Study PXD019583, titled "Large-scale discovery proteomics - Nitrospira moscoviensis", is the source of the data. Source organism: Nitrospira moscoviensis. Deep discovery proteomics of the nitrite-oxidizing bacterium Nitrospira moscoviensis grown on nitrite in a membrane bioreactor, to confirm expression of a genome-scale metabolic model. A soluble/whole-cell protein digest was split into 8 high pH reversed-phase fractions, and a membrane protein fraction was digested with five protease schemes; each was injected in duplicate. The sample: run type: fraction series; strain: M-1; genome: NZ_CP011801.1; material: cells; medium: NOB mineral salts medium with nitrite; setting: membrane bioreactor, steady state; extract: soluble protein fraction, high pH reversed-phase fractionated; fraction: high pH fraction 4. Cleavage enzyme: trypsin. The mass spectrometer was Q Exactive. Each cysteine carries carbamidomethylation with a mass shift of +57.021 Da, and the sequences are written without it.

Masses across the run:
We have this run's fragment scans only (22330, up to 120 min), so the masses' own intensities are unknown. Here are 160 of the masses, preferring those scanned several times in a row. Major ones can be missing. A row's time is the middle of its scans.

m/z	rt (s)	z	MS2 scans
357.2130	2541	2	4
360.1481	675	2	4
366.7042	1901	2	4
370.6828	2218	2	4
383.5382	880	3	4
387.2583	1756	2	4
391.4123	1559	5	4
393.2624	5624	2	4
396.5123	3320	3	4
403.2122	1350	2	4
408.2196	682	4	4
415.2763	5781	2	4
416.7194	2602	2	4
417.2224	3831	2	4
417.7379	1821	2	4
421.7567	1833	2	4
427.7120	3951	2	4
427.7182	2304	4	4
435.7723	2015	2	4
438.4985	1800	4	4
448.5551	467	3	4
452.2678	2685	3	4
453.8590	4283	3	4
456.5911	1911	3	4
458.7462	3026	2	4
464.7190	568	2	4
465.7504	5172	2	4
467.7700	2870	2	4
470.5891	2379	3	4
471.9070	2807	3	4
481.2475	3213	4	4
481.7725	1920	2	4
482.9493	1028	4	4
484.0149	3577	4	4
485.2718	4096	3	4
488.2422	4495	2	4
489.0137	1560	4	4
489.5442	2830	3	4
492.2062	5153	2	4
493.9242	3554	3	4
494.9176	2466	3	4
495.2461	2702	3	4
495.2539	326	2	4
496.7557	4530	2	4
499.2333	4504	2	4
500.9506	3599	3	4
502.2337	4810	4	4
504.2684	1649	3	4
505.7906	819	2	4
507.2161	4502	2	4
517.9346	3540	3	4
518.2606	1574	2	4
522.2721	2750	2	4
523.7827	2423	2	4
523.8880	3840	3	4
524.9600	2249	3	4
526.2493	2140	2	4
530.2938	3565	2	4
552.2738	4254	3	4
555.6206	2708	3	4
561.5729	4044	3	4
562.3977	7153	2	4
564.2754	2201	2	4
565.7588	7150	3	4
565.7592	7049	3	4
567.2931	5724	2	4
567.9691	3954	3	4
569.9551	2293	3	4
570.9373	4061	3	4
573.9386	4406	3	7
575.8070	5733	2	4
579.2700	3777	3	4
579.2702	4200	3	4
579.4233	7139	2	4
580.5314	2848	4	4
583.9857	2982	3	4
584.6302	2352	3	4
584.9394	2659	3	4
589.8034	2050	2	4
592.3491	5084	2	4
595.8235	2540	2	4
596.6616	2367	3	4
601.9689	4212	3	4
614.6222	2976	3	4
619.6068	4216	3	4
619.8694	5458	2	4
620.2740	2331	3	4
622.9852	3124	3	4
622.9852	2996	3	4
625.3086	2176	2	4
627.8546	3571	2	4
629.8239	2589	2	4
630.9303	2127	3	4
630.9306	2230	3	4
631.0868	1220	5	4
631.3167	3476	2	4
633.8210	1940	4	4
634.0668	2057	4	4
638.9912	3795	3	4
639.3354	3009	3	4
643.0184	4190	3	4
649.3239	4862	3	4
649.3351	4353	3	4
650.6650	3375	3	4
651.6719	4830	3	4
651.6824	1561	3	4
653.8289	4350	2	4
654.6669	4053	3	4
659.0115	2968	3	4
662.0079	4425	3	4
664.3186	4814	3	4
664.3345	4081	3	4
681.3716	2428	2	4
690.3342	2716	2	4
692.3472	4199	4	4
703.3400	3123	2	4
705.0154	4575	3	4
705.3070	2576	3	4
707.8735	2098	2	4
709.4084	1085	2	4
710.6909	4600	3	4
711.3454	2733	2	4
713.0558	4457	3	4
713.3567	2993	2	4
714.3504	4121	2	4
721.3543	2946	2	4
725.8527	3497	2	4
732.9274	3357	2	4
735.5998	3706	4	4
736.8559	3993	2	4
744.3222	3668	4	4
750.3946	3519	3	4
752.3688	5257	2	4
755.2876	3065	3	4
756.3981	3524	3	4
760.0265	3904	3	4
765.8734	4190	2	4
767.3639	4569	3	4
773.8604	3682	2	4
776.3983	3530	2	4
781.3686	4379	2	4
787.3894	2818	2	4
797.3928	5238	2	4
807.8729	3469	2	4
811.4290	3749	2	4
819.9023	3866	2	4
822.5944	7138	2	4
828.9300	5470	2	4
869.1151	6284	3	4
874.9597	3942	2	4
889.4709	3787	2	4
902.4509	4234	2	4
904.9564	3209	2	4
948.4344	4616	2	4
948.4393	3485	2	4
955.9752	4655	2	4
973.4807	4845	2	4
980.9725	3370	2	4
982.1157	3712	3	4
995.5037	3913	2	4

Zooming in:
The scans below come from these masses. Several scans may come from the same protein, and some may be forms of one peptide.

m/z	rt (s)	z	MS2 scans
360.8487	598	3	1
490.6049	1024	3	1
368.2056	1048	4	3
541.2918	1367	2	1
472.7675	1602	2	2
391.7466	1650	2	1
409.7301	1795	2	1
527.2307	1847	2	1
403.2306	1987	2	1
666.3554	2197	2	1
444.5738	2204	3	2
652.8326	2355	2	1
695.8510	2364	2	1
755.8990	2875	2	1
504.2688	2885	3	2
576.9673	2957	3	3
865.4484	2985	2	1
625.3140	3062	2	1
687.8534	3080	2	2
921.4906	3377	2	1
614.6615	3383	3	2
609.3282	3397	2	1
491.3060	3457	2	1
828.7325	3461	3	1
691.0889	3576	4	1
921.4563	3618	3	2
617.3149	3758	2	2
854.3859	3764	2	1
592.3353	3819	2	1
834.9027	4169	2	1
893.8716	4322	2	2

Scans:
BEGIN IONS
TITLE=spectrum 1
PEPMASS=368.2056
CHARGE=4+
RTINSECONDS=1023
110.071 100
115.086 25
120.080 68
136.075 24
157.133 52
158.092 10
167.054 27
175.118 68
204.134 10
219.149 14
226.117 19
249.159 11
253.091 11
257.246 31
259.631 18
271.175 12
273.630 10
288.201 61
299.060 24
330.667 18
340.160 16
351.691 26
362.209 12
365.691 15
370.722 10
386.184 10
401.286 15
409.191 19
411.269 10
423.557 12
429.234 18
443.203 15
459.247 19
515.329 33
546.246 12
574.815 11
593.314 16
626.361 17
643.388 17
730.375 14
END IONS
First choice: ALHDRHPQNIIR
Match probability: 0.99
Assignments: imm. H 110.071 | a2 157.133 | y1-17 158.092 | y1 175.118 | internal PQ 226.117 | internal HD 253.091 | y2-17 271.175 | y2 288.201 | internal PQN 340.160 | y6-17^2 362.209 | b6^2 365.691 | y6^2 370.722 | y3 401.286 | internal HDR 409.191 | y10^3 429.234 | y4 515.329 | y9^2 574.815 | b5 593.314 | y5-17 626.361 | y5 643.388 | b6 730.375

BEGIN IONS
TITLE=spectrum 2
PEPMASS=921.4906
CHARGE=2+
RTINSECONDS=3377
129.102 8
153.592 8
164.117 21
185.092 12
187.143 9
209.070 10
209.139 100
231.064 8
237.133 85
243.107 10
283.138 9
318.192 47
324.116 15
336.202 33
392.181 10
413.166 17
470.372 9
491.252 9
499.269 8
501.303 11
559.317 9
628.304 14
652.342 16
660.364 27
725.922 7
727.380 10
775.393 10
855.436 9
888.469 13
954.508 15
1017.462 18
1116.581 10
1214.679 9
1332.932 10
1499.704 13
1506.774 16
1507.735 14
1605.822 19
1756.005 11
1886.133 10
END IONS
First choice: HVVYEVQVLDTGNQLK
Match probability: 0.99
Assignments: y1-18 129.102 | a2 209.139 | b2 237.133 | internal NQ 243.107 | b3-18 318.192 | b3 336.202 | internal VYE 392.181 | internal VVYE 491.252 | b4 499.269 | y5 559.317 | b5 628.304 | y6 660.364 | b6 727.380 | y7 775.393 | b7 855.436 | y8 888.469 | b8 954.508 | y11 1214.679 | y13 1506.774 | y14 1605.822

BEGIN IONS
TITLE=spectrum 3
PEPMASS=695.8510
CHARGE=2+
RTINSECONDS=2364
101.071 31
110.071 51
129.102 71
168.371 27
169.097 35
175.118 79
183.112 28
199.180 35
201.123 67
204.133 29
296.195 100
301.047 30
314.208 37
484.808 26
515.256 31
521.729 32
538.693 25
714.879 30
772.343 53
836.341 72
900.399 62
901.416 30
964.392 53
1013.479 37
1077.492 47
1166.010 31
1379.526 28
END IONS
First choice: LSLLQEQM(+15.99)QER
Match probability: 0.90
Assignments: imm. Q 101.071 | y1 175.118 | b2-18 183.112 | b2 201.123 | b3-18 296.195 | b3 314.208 | y4-64 515.256 | y6 836.341 | y8 1077.492

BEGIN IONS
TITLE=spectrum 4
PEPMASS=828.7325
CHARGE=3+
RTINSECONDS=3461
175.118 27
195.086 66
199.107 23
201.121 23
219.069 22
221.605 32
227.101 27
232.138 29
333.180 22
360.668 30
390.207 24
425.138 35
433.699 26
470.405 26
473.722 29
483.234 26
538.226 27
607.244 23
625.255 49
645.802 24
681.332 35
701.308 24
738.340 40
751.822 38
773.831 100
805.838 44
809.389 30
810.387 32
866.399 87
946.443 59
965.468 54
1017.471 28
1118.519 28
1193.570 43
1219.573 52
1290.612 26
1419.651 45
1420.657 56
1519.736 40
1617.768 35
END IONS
First choice: unidentified

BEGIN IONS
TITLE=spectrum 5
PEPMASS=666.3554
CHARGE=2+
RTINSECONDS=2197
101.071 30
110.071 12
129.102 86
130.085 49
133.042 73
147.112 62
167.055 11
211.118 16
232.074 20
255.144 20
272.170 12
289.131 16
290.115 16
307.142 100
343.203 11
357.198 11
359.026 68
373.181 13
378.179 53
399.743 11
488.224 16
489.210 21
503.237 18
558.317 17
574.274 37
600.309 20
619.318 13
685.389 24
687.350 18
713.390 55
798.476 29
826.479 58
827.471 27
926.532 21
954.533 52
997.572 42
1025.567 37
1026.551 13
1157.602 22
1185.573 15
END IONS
First choice: TDRLNLLQACK
Match probability: 0.99
Assignments: imm. Q 101.071 | y1-18 129.102 | y1-17 130.085 | imm. C(cam) 133.042 | y1 147.112 | internal AC 232.074 | y2-18 289.131 | y2-17 290.115 | y2 307.142 | b6^2 357.198 | b3 373.181 | y3 378.179 | y4-18 488.224 | y4-17 489.210 | y9^2 558.317 | b5 600.309 | y5 619.318 | b6 713.390 | a7 798.476 | b7 826.479 | a8 926.532 | b8 954.533 | a9 997.572 | b9 1025.567

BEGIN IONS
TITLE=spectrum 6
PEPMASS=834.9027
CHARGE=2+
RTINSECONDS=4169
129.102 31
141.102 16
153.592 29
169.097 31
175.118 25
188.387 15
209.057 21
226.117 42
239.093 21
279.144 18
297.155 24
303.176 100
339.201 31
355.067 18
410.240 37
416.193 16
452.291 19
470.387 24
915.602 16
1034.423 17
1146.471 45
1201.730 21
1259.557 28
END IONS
First choice: APQLLICYEYDQR
Match probability: 0.99
Assignments: a2 141.102 | b2 169.097 | y1 175.118 | internal PQ 226.117 | b3-18 279.144 | b3 297.155 | y2 303.176 | internal PQL 339.201 | b4 410.240 | y8 1146.471 | y9 1259.557

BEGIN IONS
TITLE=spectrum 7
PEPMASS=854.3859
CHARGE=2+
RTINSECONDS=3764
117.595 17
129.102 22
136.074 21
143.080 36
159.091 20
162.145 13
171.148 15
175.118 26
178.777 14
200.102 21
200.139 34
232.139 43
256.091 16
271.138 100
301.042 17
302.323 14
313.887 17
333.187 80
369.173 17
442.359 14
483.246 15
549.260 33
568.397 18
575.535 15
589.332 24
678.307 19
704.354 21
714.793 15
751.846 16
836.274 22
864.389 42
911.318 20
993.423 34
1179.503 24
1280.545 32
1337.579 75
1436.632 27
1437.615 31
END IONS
First choice: AAQVGTWEWETDTGR selected as M+1
Match probability: 0.99
Assignments: b2 143.080 | imm. W 159.091 | y1 175.118 | internal AQ 200.102 | y2 232.139 | b3 271.138 | y3 333.187 | y5 549.260 | y6 678.307 | y7 864.389 | y8 993.423 | y9 1179.503 | y10 1280.545 | y11 1337.579 | y12 1436.632

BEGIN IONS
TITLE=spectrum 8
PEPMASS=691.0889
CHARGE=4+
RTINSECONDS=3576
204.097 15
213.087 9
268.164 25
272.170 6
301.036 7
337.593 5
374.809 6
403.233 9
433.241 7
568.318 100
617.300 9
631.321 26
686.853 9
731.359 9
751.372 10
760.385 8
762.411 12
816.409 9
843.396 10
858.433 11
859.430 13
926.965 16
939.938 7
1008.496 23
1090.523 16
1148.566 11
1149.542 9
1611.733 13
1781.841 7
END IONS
First choice: DAQPAVYYHTIEYRVPSSDPQAPR selected as M+1
Match probability: 0.90
Assignments: internal DP 213.087 | internal PAV 268.164 | y2 272.170 | y5 568.318 | y12^2 686.853 | y13^2 751.372 | y15^2 858.433 | y16^2 926.965 | y17^2 1008.496

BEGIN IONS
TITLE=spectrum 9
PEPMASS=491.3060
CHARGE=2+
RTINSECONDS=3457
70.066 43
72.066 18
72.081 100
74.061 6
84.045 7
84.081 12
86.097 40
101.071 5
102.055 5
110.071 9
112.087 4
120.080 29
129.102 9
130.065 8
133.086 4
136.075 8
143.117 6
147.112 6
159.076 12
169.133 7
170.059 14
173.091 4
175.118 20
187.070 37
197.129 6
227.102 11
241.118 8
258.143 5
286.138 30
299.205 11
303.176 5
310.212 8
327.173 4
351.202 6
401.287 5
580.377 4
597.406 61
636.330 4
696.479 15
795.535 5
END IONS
First choice: DAVVPVLIR
Match probability: 0.99
Assignments: imm. P 70.066 | imm. V 72.081 | imm. L/I 86.097 | imm. R-17 112.087 | a2 159.076 | internal VP-28 169.133 | y1 175.118 | b2 187.070 | internal VP 197.129 | a3 258.143 | b3 286.138 | y5^2 299.205 | internal PVL 310.212 | y3 401.287 | y5-17 580.377 | y5 597.406 | y6 696.479 | y7 795.535

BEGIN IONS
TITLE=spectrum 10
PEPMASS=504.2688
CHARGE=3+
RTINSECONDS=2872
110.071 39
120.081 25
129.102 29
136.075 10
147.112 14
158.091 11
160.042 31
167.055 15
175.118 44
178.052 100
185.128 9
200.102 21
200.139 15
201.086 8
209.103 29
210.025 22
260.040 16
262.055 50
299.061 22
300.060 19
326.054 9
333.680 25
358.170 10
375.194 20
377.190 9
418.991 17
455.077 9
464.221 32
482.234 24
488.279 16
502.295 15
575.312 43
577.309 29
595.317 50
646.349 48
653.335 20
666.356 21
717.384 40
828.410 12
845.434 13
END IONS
First choice: HASVSLAQAASLAER
Match probability: 0.99
Assignments: imm. H 110.071 | y1-17 158.091 | y1 175.118 | internal LA 185.128 | internal AQ 200.102 | internal AE 201.086 | b2 209.103 | b7^2 333.680 | y3-17 358.170 | y3 375.194 | b4-18 377.190 | b5-18 464.221 | b5 482.234 | y4 488.279 | y5 575.312 | b6-18 577.309 | b6 595.317 | y6 646.349 | b7 666.356 | y7 717.384 | y8-17 828.410 | y8 845.434

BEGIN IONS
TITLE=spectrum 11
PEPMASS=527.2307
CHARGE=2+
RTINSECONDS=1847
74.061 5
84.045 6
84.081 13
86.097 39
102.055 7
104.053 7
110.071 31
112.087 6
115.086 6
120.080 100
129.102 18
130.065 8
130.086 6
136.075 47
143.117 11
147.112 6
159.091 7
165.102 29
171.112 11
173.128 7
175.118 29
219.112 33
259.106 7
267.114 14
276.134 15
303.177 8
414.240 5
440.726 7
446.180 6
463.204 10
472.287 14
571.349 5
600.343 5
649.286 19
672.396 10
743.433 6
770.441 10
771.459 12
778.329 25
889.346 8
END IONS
First choice: FQEWCQR
Match probability: 0.99
Assignments: imm. E-18 84.045 | imm. E 102.055 | imm. R-17 112.087 | imm. F 120.080 | imm. W 159.091 | y1 175.118 | b2-17 259.106 | b2 276.134 | y2 303.177 | y3-17 446.180 | y3 463.204 | y4 649.286 | y5 778.329

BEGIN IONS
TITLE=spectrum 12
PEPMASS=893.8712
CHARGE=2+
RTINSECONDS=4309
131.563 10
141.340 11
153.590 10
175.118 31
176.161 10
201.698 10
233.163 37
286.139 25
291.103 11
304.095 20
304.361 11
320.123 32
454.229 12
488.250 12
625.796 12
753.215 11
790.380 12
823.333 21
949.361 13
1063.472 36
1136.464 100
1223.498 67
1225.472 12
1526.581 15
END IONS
First choice: LFDGMSPSEMQEMER
Match probability: 0.90
Assignments: y1 175.118 | a2 233.163 | internal DGM 304.095 | internal FDG 320.123 | y6 823.333 | y9 1136.464 | b11 1223.498 | y13 1526.581

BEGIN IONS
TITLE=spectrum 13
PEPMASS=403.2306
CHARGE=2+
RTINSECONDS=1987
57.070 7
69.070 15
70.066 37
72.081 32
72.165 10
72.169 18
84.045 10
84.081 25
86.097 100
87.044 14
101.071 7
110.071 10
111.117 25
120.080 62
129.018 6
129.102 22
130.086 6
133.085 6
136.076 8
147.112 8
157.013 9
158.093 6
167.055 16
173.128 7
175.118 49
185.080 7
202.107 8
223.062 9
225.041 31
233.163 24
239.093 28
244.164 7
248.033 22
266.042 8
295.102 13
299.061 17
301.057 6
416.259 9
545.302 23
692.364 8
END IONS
First choice: LFEVAAR
Match probability: 0.95
Assignments: imm. V 72.081 | imm. E-18 84.045 | imm. L/I 86.097 | imm. F 120.080 | y1-17 158.093 | y1 175.118 | a2 233.163 | y4 416.259 | y5 545.302 | y6 692.364

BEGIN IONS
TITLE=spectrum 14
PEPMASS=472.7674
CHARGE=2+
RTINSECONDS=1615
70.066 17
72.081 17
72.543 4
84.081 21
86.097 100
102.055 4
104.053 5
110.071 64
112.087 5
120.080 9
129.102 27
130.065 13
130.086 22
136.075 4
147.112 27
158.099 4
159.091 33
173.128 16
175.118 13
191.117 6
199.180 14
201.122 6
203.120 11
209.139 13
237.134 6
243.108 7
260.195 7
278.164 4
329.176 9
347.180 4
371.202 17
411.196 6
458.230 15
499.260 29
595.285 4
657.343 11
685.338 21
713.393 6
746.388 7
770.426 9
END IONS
First choice: RVDQWLK
Match probability: 0.85
Competing matches: anything else [0.15]
Assignments: imm. V 72.081 | imm. K-17 84.081 | imm. L/I 86.097 | imm. R-17 112.087 | y1-18 129.102 | y1-17 130.086 | y1 147.112 | imm. W 159.091 | y2 260.195 | b3 371.202 | b4 499.260 | a5 657.343 | b5 685.338

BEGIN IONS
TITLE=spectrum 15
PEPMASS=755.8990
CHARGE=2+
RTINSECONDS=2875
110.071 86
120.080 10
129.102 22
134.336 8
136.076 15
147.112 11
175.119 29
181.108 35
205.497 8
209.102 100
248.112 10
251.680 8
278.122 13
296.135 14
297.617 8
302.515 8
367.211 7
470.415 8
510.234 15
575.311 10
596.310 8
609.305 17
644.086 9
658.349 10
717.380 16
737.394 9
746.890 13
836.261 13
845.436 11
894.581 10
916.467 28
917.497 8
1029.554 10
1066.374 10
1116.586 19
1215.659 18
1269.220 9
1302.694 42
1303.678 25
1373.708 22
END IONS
Same neutral mass as scan 10, at another charge and at about the same time. Recurring here: that scan's b2, y1, y5, y7 and y8.
First choice: HASVSLAQAASLAER
Match probability: 0.99
Assignments: imm. H 110.071 | y1 175.119 | a2 181.108 | b2 209.102 | b3-18 278.122 | b3 296.135 | y5 575.311 | y7 717.380 | precursor-18^2 746.890 | y8 845.436 | y9 916.467 | y10 1029.554 | y11 1116.586 | y12 1215.659 | y13 1302.694 | y14 1373.708

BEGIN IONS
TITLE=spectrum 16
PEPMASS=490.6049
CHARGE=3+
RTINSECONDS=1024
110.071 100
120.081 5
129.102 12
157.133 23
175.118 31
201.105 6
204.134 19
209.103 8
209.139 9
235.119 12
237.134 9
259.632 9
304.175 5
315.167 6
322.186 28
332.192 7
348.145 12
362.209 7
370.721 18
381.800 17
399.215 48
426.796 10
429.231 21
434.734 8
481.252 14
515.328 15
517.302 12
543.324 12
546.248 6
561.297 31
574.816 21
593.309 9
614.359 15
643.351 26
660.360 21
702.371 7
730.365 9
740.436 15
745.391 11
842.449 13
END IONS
Same neutral mass as scan 1, at another charge and at about the same time. The peaks in common include scan 1's b5, b6, y1, y4, y6^2, y9^2 and y10^3.
First choice: ALHDRHPQNIIR
Match probability: 0.99
Assignments: imm. H 110.071 | a2 157.133 | y1 175.118 | internal HP 235.119 | b3-18 304.175 | b3 322.186 | y6-17^2 362.209 | y6^2 370.721 | y10^3 429.231 | y4 515.328 | y8^2 517.302 | internal HDRH 546.248 | y9^2 574.816 | b5 593.309 | y10^2 643.351 | a6 702.371 | b6 730.365 | y6 740.436

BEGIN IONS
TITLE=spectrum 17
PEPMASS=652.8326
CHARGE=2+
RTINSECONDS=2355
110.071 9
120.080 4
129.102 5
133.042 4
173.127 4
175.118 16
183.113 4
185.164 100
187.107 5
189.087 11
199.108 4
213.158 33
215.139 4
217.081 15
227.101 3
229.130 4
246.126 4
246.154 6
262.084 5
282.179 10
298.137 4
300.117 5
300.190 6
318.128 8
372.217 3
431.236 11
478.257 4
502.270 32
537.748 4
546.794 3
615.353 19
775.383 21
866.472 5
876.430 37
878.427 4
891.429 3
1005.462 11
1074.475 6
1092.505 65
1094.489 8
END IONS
First choice: LVSETCLANAAR
Match probability: 0.99
Assignments: imm. C(cam) 133.042 | y1 175.118 | a2 185.164 | internal VS 187.107 | internal SE-28 189.087 | b2 213.158 | internal SE 217.081 | y2-17 229.130 | y2 246.154 | internal TC 262.084 | b3-18 282.179 | internal SET-18 300.117 | b3 300.190 | internal SET 318.128 | y4 431.236 | y5 502.270 | y10-18^2 537.748 | y6 615.353 | y7 775.383 | y8 876.430 | y10 1092.505

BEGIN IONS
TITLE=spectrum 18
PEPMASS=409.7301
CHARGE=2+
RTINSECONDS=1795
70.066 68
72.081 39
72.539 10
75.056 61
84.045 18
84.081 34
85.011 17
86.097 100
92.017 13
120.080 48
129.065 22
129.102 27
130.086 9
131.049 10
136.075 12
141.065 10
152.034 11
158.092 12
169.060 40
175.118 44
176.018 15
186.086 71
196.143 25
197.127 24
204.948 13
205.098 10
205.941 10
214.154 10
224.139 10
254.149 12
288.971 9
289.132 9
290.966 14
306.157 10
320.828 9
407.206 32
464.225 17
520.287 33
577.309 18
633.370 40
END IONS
First choice: GQLLTMR
Match probability: 0.99
Assignments: imm. Q-17 84.045 | imm. L/I 86.097 | a2 158.092 | b2-17 169.060 | y1 175.118 | b2 186.086 | y2-17 289.132 | y2 306.157 | y3 407.206 | y4 520.287 | y5 633.370

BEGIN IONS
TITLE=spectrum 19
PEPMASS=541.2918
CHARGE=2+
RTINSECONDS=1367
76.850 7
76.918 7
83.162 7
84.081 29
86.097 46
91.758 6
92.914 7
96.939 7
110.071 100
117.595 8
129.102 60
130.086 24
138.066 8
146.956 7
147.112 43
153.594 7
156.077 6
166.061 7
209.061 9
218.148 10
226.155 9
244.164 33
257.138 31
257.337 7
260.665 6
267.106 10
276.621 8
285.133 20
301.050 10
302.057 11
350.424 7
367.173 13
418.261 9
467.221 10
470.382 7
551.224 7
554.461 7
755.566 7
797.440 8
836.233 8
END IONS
First choice: HFHELSLAK
Match probability: 0.99
Assignments: imm. K-17 84.081 | imm. L/I 86.097 | imm. H 110.071 | y1-18 129.102 | y1-17 130.086 | y1 147.112 | y2 218.148 | a2 257.138 | internal HE 267.106 | b2 285.133 | b6-18^2 367.173 | y4 418.261 | internal HELS 467.221 | b4 551.224 | y7 797.440

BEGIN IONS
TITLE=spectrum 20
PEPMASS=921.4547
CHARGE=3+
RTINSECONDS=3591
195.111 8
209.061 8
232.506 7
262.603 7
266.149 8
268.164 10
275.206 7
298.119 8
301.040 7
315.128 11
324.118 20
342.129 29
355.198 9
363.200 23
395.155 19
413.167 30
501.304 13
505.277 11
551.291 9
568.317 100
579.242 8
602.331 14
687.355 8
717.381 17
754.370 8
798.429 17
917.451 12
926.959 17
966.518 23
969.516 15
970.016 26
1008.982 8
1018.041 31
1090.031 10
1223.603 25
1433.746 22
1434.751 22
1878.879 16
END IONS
First choice: DAQPAVYYHTIEYRVPSSDPQAPR selected as M+2
Match probability: 0.60
Competing matches: anything else [0.40]
Assignments: internal PAV 268.164 | b3 315.128 | b4-17 395.155 | y5-17 551.291 | y5 568.317 | y16^2 926.959 | y18^2 1090.031 | y21^2 1223.603

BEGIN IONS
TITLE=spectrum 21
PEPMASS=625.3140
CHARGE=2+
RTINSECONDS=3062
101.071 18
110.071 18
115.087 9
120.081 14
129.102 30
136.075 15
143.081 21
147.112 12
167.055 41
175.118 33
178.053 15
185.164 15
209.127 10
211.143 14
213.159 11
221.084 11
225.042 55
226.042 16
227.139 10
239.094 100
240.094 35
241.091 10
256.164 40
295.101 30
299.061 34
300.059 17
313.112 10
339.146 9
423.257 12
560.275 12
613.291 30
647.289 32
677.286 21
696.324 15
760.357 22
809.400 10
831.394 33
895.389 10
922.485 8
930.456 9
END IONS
First choice: AALVAFPEEM(+15.99)R
Match probability: 0.99
Assignments: a2 115.087 | imm. F 120.081 | b2 143.081 | y1 175.118 | b3 256.164 | y5^2 339.146 | y5-64 613.291 | y5 677.286 | y6-64 760.357 | y7-64 831.394 | y7 895.389 | y8-64 930.456

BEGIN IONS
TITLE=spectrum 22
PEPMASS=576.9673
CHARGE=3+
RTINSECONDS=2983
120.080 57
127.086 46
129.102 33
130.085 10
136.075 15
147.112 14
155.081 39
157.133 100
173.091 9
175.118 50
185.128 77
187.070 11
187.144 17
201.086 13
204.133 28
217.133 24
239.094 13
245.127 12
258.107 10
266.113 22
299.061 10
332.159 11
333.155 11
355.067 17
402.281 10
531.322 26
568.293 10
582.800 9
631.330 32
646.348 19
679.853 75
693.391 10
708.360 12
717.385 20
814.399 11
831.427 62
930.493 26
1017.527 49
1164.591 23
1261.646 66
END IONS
First choice: LAEGPPFSVNADEVKR
Match probability: 0.99
Assignments: imm. F 120.080 | internal GP-28 127.086 | internal GP 155.081 | a2 157.133 | internal AE-28 173.091 | y1 175.118 | b2 185.128 | internal EG 187.070 | internal AE 201.086 | internal PF-28 217.133 | internal PF 245.127 | internal AEG 258.107 | internal PFS 332.159 | y3 402.281 | y4 531.322 | y10^2 582.800 | y11^2 631.330 | y5 646.348 | y12^2 679.853 | y13^2 708.360 | y6 717.385 | y7-17 814.399 | y7 831.427 | y8 930.493 | y9 1017.527 | y10 1164.591 | y11 1261.646

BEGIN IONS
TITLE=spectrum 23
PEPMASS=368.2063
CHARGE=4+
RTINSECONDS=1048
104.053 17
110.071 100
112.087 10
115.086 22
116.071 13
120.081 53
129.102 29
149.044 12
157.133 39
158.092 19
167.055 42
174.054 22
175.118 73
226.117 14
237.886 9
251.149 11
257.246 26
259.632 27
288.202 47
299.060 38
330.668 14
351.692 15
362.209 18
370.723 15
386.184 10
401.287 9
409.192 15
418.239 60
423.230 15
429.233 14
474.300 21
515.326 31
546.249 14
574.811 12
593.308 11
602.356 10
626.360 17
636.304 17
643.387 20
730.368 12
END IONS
The same precursor as scan 1 and at about the same time. The peaks in common include that scan's y1, y2, y3, y4, y5, y6^2, y9^2 and y10^3.
First choice: ALHDRHPQNIIR
Match probability: 0.99
Assignments: imm. H 110.071 | imm. R-17 112.087 | a2 157.133 | y1-17 158.092 | y1 175.118 | internal PQ 226.117 | internal LH 251.149 | y2 288.202 | y6-17^2 362.209 | y6^2 370.723 | y3 401.287 | internal HDR 409.192 | y10^3 429.233 | y4 515.326 | internal HDRH 546.249 | y9^2 574.811 | b5 593.308 | y5-17 626.360 | y5 643.387 | b6 730.368

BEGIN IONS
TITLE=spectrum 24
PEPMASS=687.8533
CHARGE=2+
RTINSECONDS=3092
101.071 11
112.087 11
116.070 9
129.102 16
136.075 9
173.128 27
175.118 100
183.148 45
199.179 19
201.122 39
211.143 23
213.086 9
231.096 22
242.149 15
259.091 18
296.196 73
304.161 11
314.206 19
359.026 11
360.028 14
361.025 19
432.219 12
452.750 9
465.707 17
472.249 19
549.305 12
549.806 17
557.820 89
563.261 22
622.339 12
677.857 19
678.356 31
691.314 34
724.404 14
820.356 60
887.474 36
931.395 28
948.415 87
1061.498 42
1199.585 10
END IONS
Against scan 3, this peptide measures about 16.00 Da lighter. Shared peaks include that scan's b2, b3 and y1. Moved by the same mass: that scan's y6 to 820.356, y8 to 1061.498.
First choice: LSLLQEQMQER
Match probability: 0.99
Assignments: imm. Q 101.071 | imm. R-17 112.087 | a2 173.128 | y1 175.118 | b2 201.122 | internal LQ 242.149 | b3-18 296.196 | y2 304.161 | b3 314.206 | y3 432.219 | y7-18^2 465.707 | y4 563.261 | y5 691.314 | y6 820.356 | y7-17 931.395 | y7 948.415 | y8 1061.498

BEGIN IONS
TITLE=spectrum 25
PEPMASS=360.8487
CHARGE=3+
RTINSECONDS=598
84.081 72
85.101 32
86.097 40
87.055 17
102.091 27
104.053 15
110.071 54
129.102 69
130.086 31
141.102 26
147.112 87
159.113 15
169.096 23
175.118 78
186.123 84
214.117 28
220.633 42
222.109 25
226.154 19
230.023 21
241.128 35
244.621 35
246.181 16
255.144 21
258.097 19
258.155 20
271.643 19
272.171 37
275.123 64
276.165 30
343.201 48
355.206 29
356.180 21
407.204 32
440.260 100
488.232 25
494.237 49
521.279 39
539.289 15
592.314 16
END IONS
First choice: HHVNVSMTR
Match probability: 0.99
Assignments: imm. N 87.055 | imm. M 104.053 | imm. H 110.071 | y1 175.118 | b4^2 244.621 | y2-18 258.155 | b2 275.123 | y2 276.165 | b3-18 356.180 | y3 407.204 | b4 488.232 | y4 494.237

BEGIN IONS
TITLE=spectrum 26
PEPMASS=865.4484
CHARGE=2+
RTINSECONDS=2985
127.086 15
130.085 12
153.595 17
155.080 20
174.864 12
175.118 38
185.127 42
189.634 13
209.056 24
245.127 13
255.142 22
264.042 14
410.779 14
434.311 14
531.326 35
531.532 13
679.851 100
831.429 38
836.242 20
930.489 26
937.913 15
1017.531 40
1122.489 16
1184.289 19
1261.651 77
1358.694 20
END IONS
First choice: LAEGPPFSVNADEVKR selected as M+1
Match probability: 0.99
Assignments: internal GP-28 127.086 | internal GP 155.080 | y1 175.118 | b2 185.127 | internal PF 245.127 | y4 531.326 | y12^2 679.851 | y7 831.429 | y8 930.489 | y9 1017.531 | y11 1261.651 | y12 1358.694

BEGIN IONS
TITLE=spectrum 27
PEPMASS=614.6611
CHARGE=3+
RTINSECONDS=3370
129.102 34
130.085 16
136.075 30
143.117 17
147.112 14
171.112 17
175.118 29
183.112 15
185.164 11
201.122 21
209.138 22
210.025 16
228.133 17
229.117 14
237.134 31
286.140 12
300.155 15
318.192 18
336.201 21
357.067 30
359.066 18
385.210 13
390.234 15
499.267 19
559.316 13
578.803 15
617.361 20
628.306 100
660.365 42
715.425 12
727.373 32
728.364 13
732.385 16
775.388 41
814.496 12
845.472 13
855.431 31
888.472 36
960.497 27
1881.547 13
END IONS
The same neutral mass as scan 2, at another charge and at about the same time. Recurring here: that scan's b4, b5, b6, b7, y5, y6, y7 and y8.
First choice: HVVYEVQVLDTGNQLK
Match probability: 0.99
Assignments: y1-18 129.102 | y1-17 130.085 | imm. Y 136.075 | y1 147.112 | internal EV-28 201.122 | a2 209.138 | internal VQ 228.133 | internal EV 229.117 | b2 237.134 | b3-18 318.192 | b3 336.201 | b4 499.267 | y5 559.316 | b5 628.306 | y6 660.365 | b6 727.373 | y7 775.388 | b7 855.431 | y8 888.472

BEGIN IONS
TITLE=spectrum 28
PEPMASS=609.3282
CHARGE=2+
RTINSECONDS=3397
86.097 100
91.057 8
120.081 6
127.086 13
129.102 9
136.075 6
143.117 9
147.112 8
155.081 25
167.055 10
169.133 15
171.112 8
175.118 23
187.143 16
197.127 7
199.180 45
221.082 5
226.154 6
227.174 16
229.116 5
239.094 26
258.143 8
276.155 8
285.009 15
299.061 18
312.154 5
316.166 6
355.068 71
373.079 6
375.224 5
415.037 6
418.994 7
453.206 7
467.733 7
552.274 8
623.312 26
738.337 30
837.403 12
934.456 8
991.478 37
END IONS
First choice: ILGPVDAVYDR
Match probability: 0.99
Assignments: imm. L/I 86.097 | internal GP-28 127.086 | imm. Y 136.075 | internal LG-28 143.117 | internal GP 155.081 | internal PV-28 169.133 | internal LG 171.112 | y1 175.118 | internal PV 197.127 | a2 199.180 | b2 227.174 | internal PVD 312.154 | y3 453.206 | y8^2 467.733 | y4 552.274 | y5 623.312 | y6 738.337 | y7 837.403 | y8 934.456 | y9 991.478

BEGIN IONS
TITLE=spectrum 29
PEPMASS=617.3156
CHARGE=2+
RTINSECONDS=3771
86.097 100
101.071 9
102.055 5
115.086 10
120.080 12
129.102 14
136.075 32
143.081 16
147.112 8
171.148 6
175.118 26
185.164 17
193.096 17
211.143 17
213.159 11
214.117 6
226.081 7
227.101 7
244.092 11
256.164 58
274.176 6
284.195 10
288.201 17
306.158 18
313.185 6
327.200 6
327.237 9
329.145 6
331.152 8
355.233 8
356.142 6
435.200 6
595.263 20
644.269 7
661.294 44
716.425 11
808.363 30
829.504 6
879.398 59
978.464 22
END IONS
Relative to scan 21, the neutral mass is about 16.00 Da lighter. The peaks in common include scan 21's b2, b3 and y1. Moved by the same mass, divided by the ion's charge: that scan's y5 to 661.294, y5^2 to 331.152, y7 to 879.398.
First choice: AALVAFPEEMR
Match probability: 0.99
Assignments: imm. L/I 86.097 | imm. E 102.055 | a2 115.086 | imm. F 120.080 | b2 143.081 | y1 175.118 | internal LV-28 185.164 | internal LV 213.159 | internal PE 227.101 | b3 256.164 | internal ALV 284.195 | y2 306.158 | a4 327.237 | y5^2 331.152 | b4 355.233 | internal PEE 356.142 | y3 435.200 | y5-17 644.269 | y5 661.294 | y6 808.363 | y7 879.398 | y8 978.464

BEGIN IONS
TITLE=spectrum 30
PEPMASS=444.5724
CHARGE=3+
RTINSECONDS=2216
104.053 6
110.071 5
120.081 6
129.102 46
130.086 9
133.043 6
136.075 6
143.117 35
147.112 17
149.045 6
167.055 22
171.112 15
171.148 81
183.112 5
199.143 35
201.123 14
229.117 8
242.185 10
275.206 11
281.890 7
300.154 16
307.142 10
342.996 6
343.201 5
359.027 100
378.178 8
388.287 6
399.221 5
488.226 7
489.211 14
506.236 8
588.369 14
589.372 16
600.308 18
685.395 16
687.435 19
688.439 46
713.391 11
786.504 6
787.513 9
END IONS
Same neutral mass as scan 5, at another charge and at about the same time. The peaks in common include scan 5's b5, b6, y1, y2 and y3.
First choice: TDRLNLLQACK
Match probability: 0.90
Assignments: y1-18 129.102 | y1-17 130.086 | imm. C(cam) 133.043 | y1 147.112 | y2 307.142 | y3 378.178 | y4-18 488.226 | y4-17 489.211 | y4 506.236 | b5 600.308 | a6 685.395 | b6 713.391

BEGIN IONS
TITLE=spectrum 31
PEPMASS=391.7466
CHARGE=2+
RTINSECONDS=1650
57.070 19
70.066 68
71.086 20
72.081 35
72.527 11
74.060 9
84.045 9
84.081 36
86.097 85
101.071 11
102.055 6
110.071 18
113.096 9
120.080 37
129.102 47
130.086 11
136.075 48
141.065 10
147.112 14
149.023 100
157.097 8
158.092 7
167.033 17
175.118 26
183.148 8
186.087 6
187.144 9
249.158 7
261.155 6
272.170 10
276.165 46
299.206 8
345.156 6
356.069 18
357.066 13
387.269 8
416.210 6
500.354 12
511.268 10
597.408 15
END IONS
First choice: ANPLLVR
Match probability: 0.95
Assignments: imm. P 70.066 | imm. V 72.081 | imm. L/I 86.097 | a2 158.092 | y1 175.118 | b2 186.087 | y5^2 299.206 | y3 387.269 | y4 500.354 | y5 597.408

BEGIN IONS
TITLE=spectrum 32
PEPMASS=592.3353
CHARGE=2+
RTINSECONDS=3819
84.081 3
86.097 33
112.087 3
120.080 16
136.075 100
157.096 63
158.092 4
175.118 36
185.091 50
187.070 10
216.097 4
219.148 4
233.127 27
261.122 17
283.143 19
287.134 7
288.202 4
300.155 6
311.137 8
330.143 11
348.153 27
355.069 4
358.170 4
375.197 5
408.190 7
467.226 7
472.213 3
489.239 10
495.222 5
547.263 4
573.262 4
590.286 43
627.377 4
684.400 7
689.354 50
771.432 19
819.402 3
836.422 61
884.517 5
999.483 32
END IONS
First choice: EGLISGPIELR
Match probability: 0.99
Assignments: imm. L/I 86.097 | imm. R-17 112.087 | y1-17 158.092 | y1 175.118 | b2 187.070 | y2 288.202 | b3 300.155 | y5 627.377 | y6 684.400 | y7 771.432 | y8 884.517

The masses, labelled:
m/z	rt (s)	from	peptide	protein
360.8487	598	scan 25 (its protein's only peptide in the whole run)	HHVNVSMTR	ilvE (rests on one peptide)
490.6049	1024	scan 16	ALHDRHPQNIIR	DUF1015 domain-containing protein (A0A0K2GH05)
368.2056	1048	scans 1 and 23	ALHDRHPQNIIR	DUF1015 domain-containing protein (A0A0K2GH05)
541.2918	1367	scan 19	HFHELSLAK	tpm
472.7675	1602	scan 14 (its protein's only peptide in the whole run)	RVDQWLK	Uncharacterized protein (A0A0K2GA38) (rests on one peptide)
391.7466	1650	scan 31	ANPLLVR	tpm
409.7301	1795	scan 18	GQLLTMR	histidine kinase (A0A0K2G7X2)
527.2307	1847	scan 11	FQEWCQR	rnc
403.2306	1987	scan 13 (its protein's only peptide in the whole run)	LFEVAAR	HipA-like C-terminal domain-containing protein (A0A0K2GAI4) (rests on one peptide)
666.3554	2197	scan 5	TDRLNLLQACK	DUF1015 domain-containing protein (A0A0K2GH05)
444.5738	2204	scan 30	TDRLNLLQACK	DUF1015 domain-containing protein (A0A0K2GH05)
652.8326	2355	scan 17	LVSETCLANAAR	rnc
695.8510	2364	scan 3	LSLLQEQM(+15.99)QER	histidine kinase (A0A0K2G7X2)
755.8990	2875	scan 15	HASVSLAQAASLAER	PepSY domain-containing protein (A0A0K2GDF8)
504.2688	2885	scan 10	HASVSLAQAASLAER	PepSY domain-containing protein (A0A0K2GDF8)
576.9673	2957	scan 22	LAEGPPFSVNADEVKR	tpm
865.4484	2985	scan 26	LAEGPPFSVNADEVKR selected as M+1	tpm
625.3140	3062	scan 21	AALVAFPEEM(+15.99)R	tpm
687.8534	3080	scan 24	LSLLQEQMQER	histidine kinase (A0A0K2G7X2)
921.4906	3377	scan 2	HVVYEVQVLDTGNQLK	PepSY domain-containing protein (A0A0K2GDF8)
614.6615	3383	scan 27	HVVYEVQVLDTGNQLK	PepSY domain-containing protein (A0A0K2GDF8)
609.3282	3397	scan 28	ILGPVDAVYDR	tpm
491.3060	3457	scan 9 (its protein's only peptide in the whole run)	DAVVPVLIR	Response regulatory domain-containing protein (A0A0K2GIB5) (rests on one peptide)
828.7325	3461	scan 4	unlabelled	-
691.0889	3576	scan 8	DAQPAVYYHTIEYRVPSSDPQAPR selected as M+1	DUF1015 domain-containing protein (A0A0K2GH05)
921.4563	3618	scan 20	DAQPAVYYHTIEYRVPSSDPQAPR selected as M+2 (uncertain)	DUF1015 domain-containing protein (A0A0K2GH05), if the peptide is right
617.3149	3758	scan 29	AALVAFPEEMR	tpm
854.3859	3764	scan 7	AAQVGTWEWETDTGR selected as M+1	histidine kinase (A0A0K2G7X2)
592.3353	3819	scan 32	EGLISGPIELR	histidine kinase (A0A0K2G7X2)
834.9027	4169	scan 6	APQLLICYEYDQR	tpm
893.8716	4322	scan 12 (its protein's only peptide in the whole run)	LFDGMSPSEMQEMER	Transcriptional regulator (A0A0K2GHS5) (rests on one peptide)

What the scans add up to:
- Scans 1, 5, 8, 16, 23 and 30: 3 peptides of DUF1015 domain-containing protein (NITMOv2_3738, A0A0K2GH05). These scans cover residues 38-49, 85-108 and 140-150 of its 440 residues. Scan 20 may belong here too.
- Scans 2, 10, 15 and 27: 2 peptides of PepSY domain-containing protein (NITMOv2_2572, A0A0K2GDF8). These scans cover residues 33-47 and 64-79 of its 92 residues.
- Scans 3, 7, 18, 24 and 32: 4 peptides of histidine kinase (NITMOv2_0513, A0A0K2G7X2). These scans cover residues 47-61, 165-175, 389-399 and 483-489 of its 889 residues.
- Scans 6, 19, 21, 22, 26, 28, 29 and 31: 6 peptides of Thiopurine S-methyltransferase (tpm, A0A0K2GB89). These scans cover residues 22-37, 113-134 and 148-176 of its 212 residues.
- Scans 11 and 17: 2 peptides of Ribonuclease 3 (rnc, A0A0K2G815). These scans cover residues 89-100 and 177-183 of its 241 residues.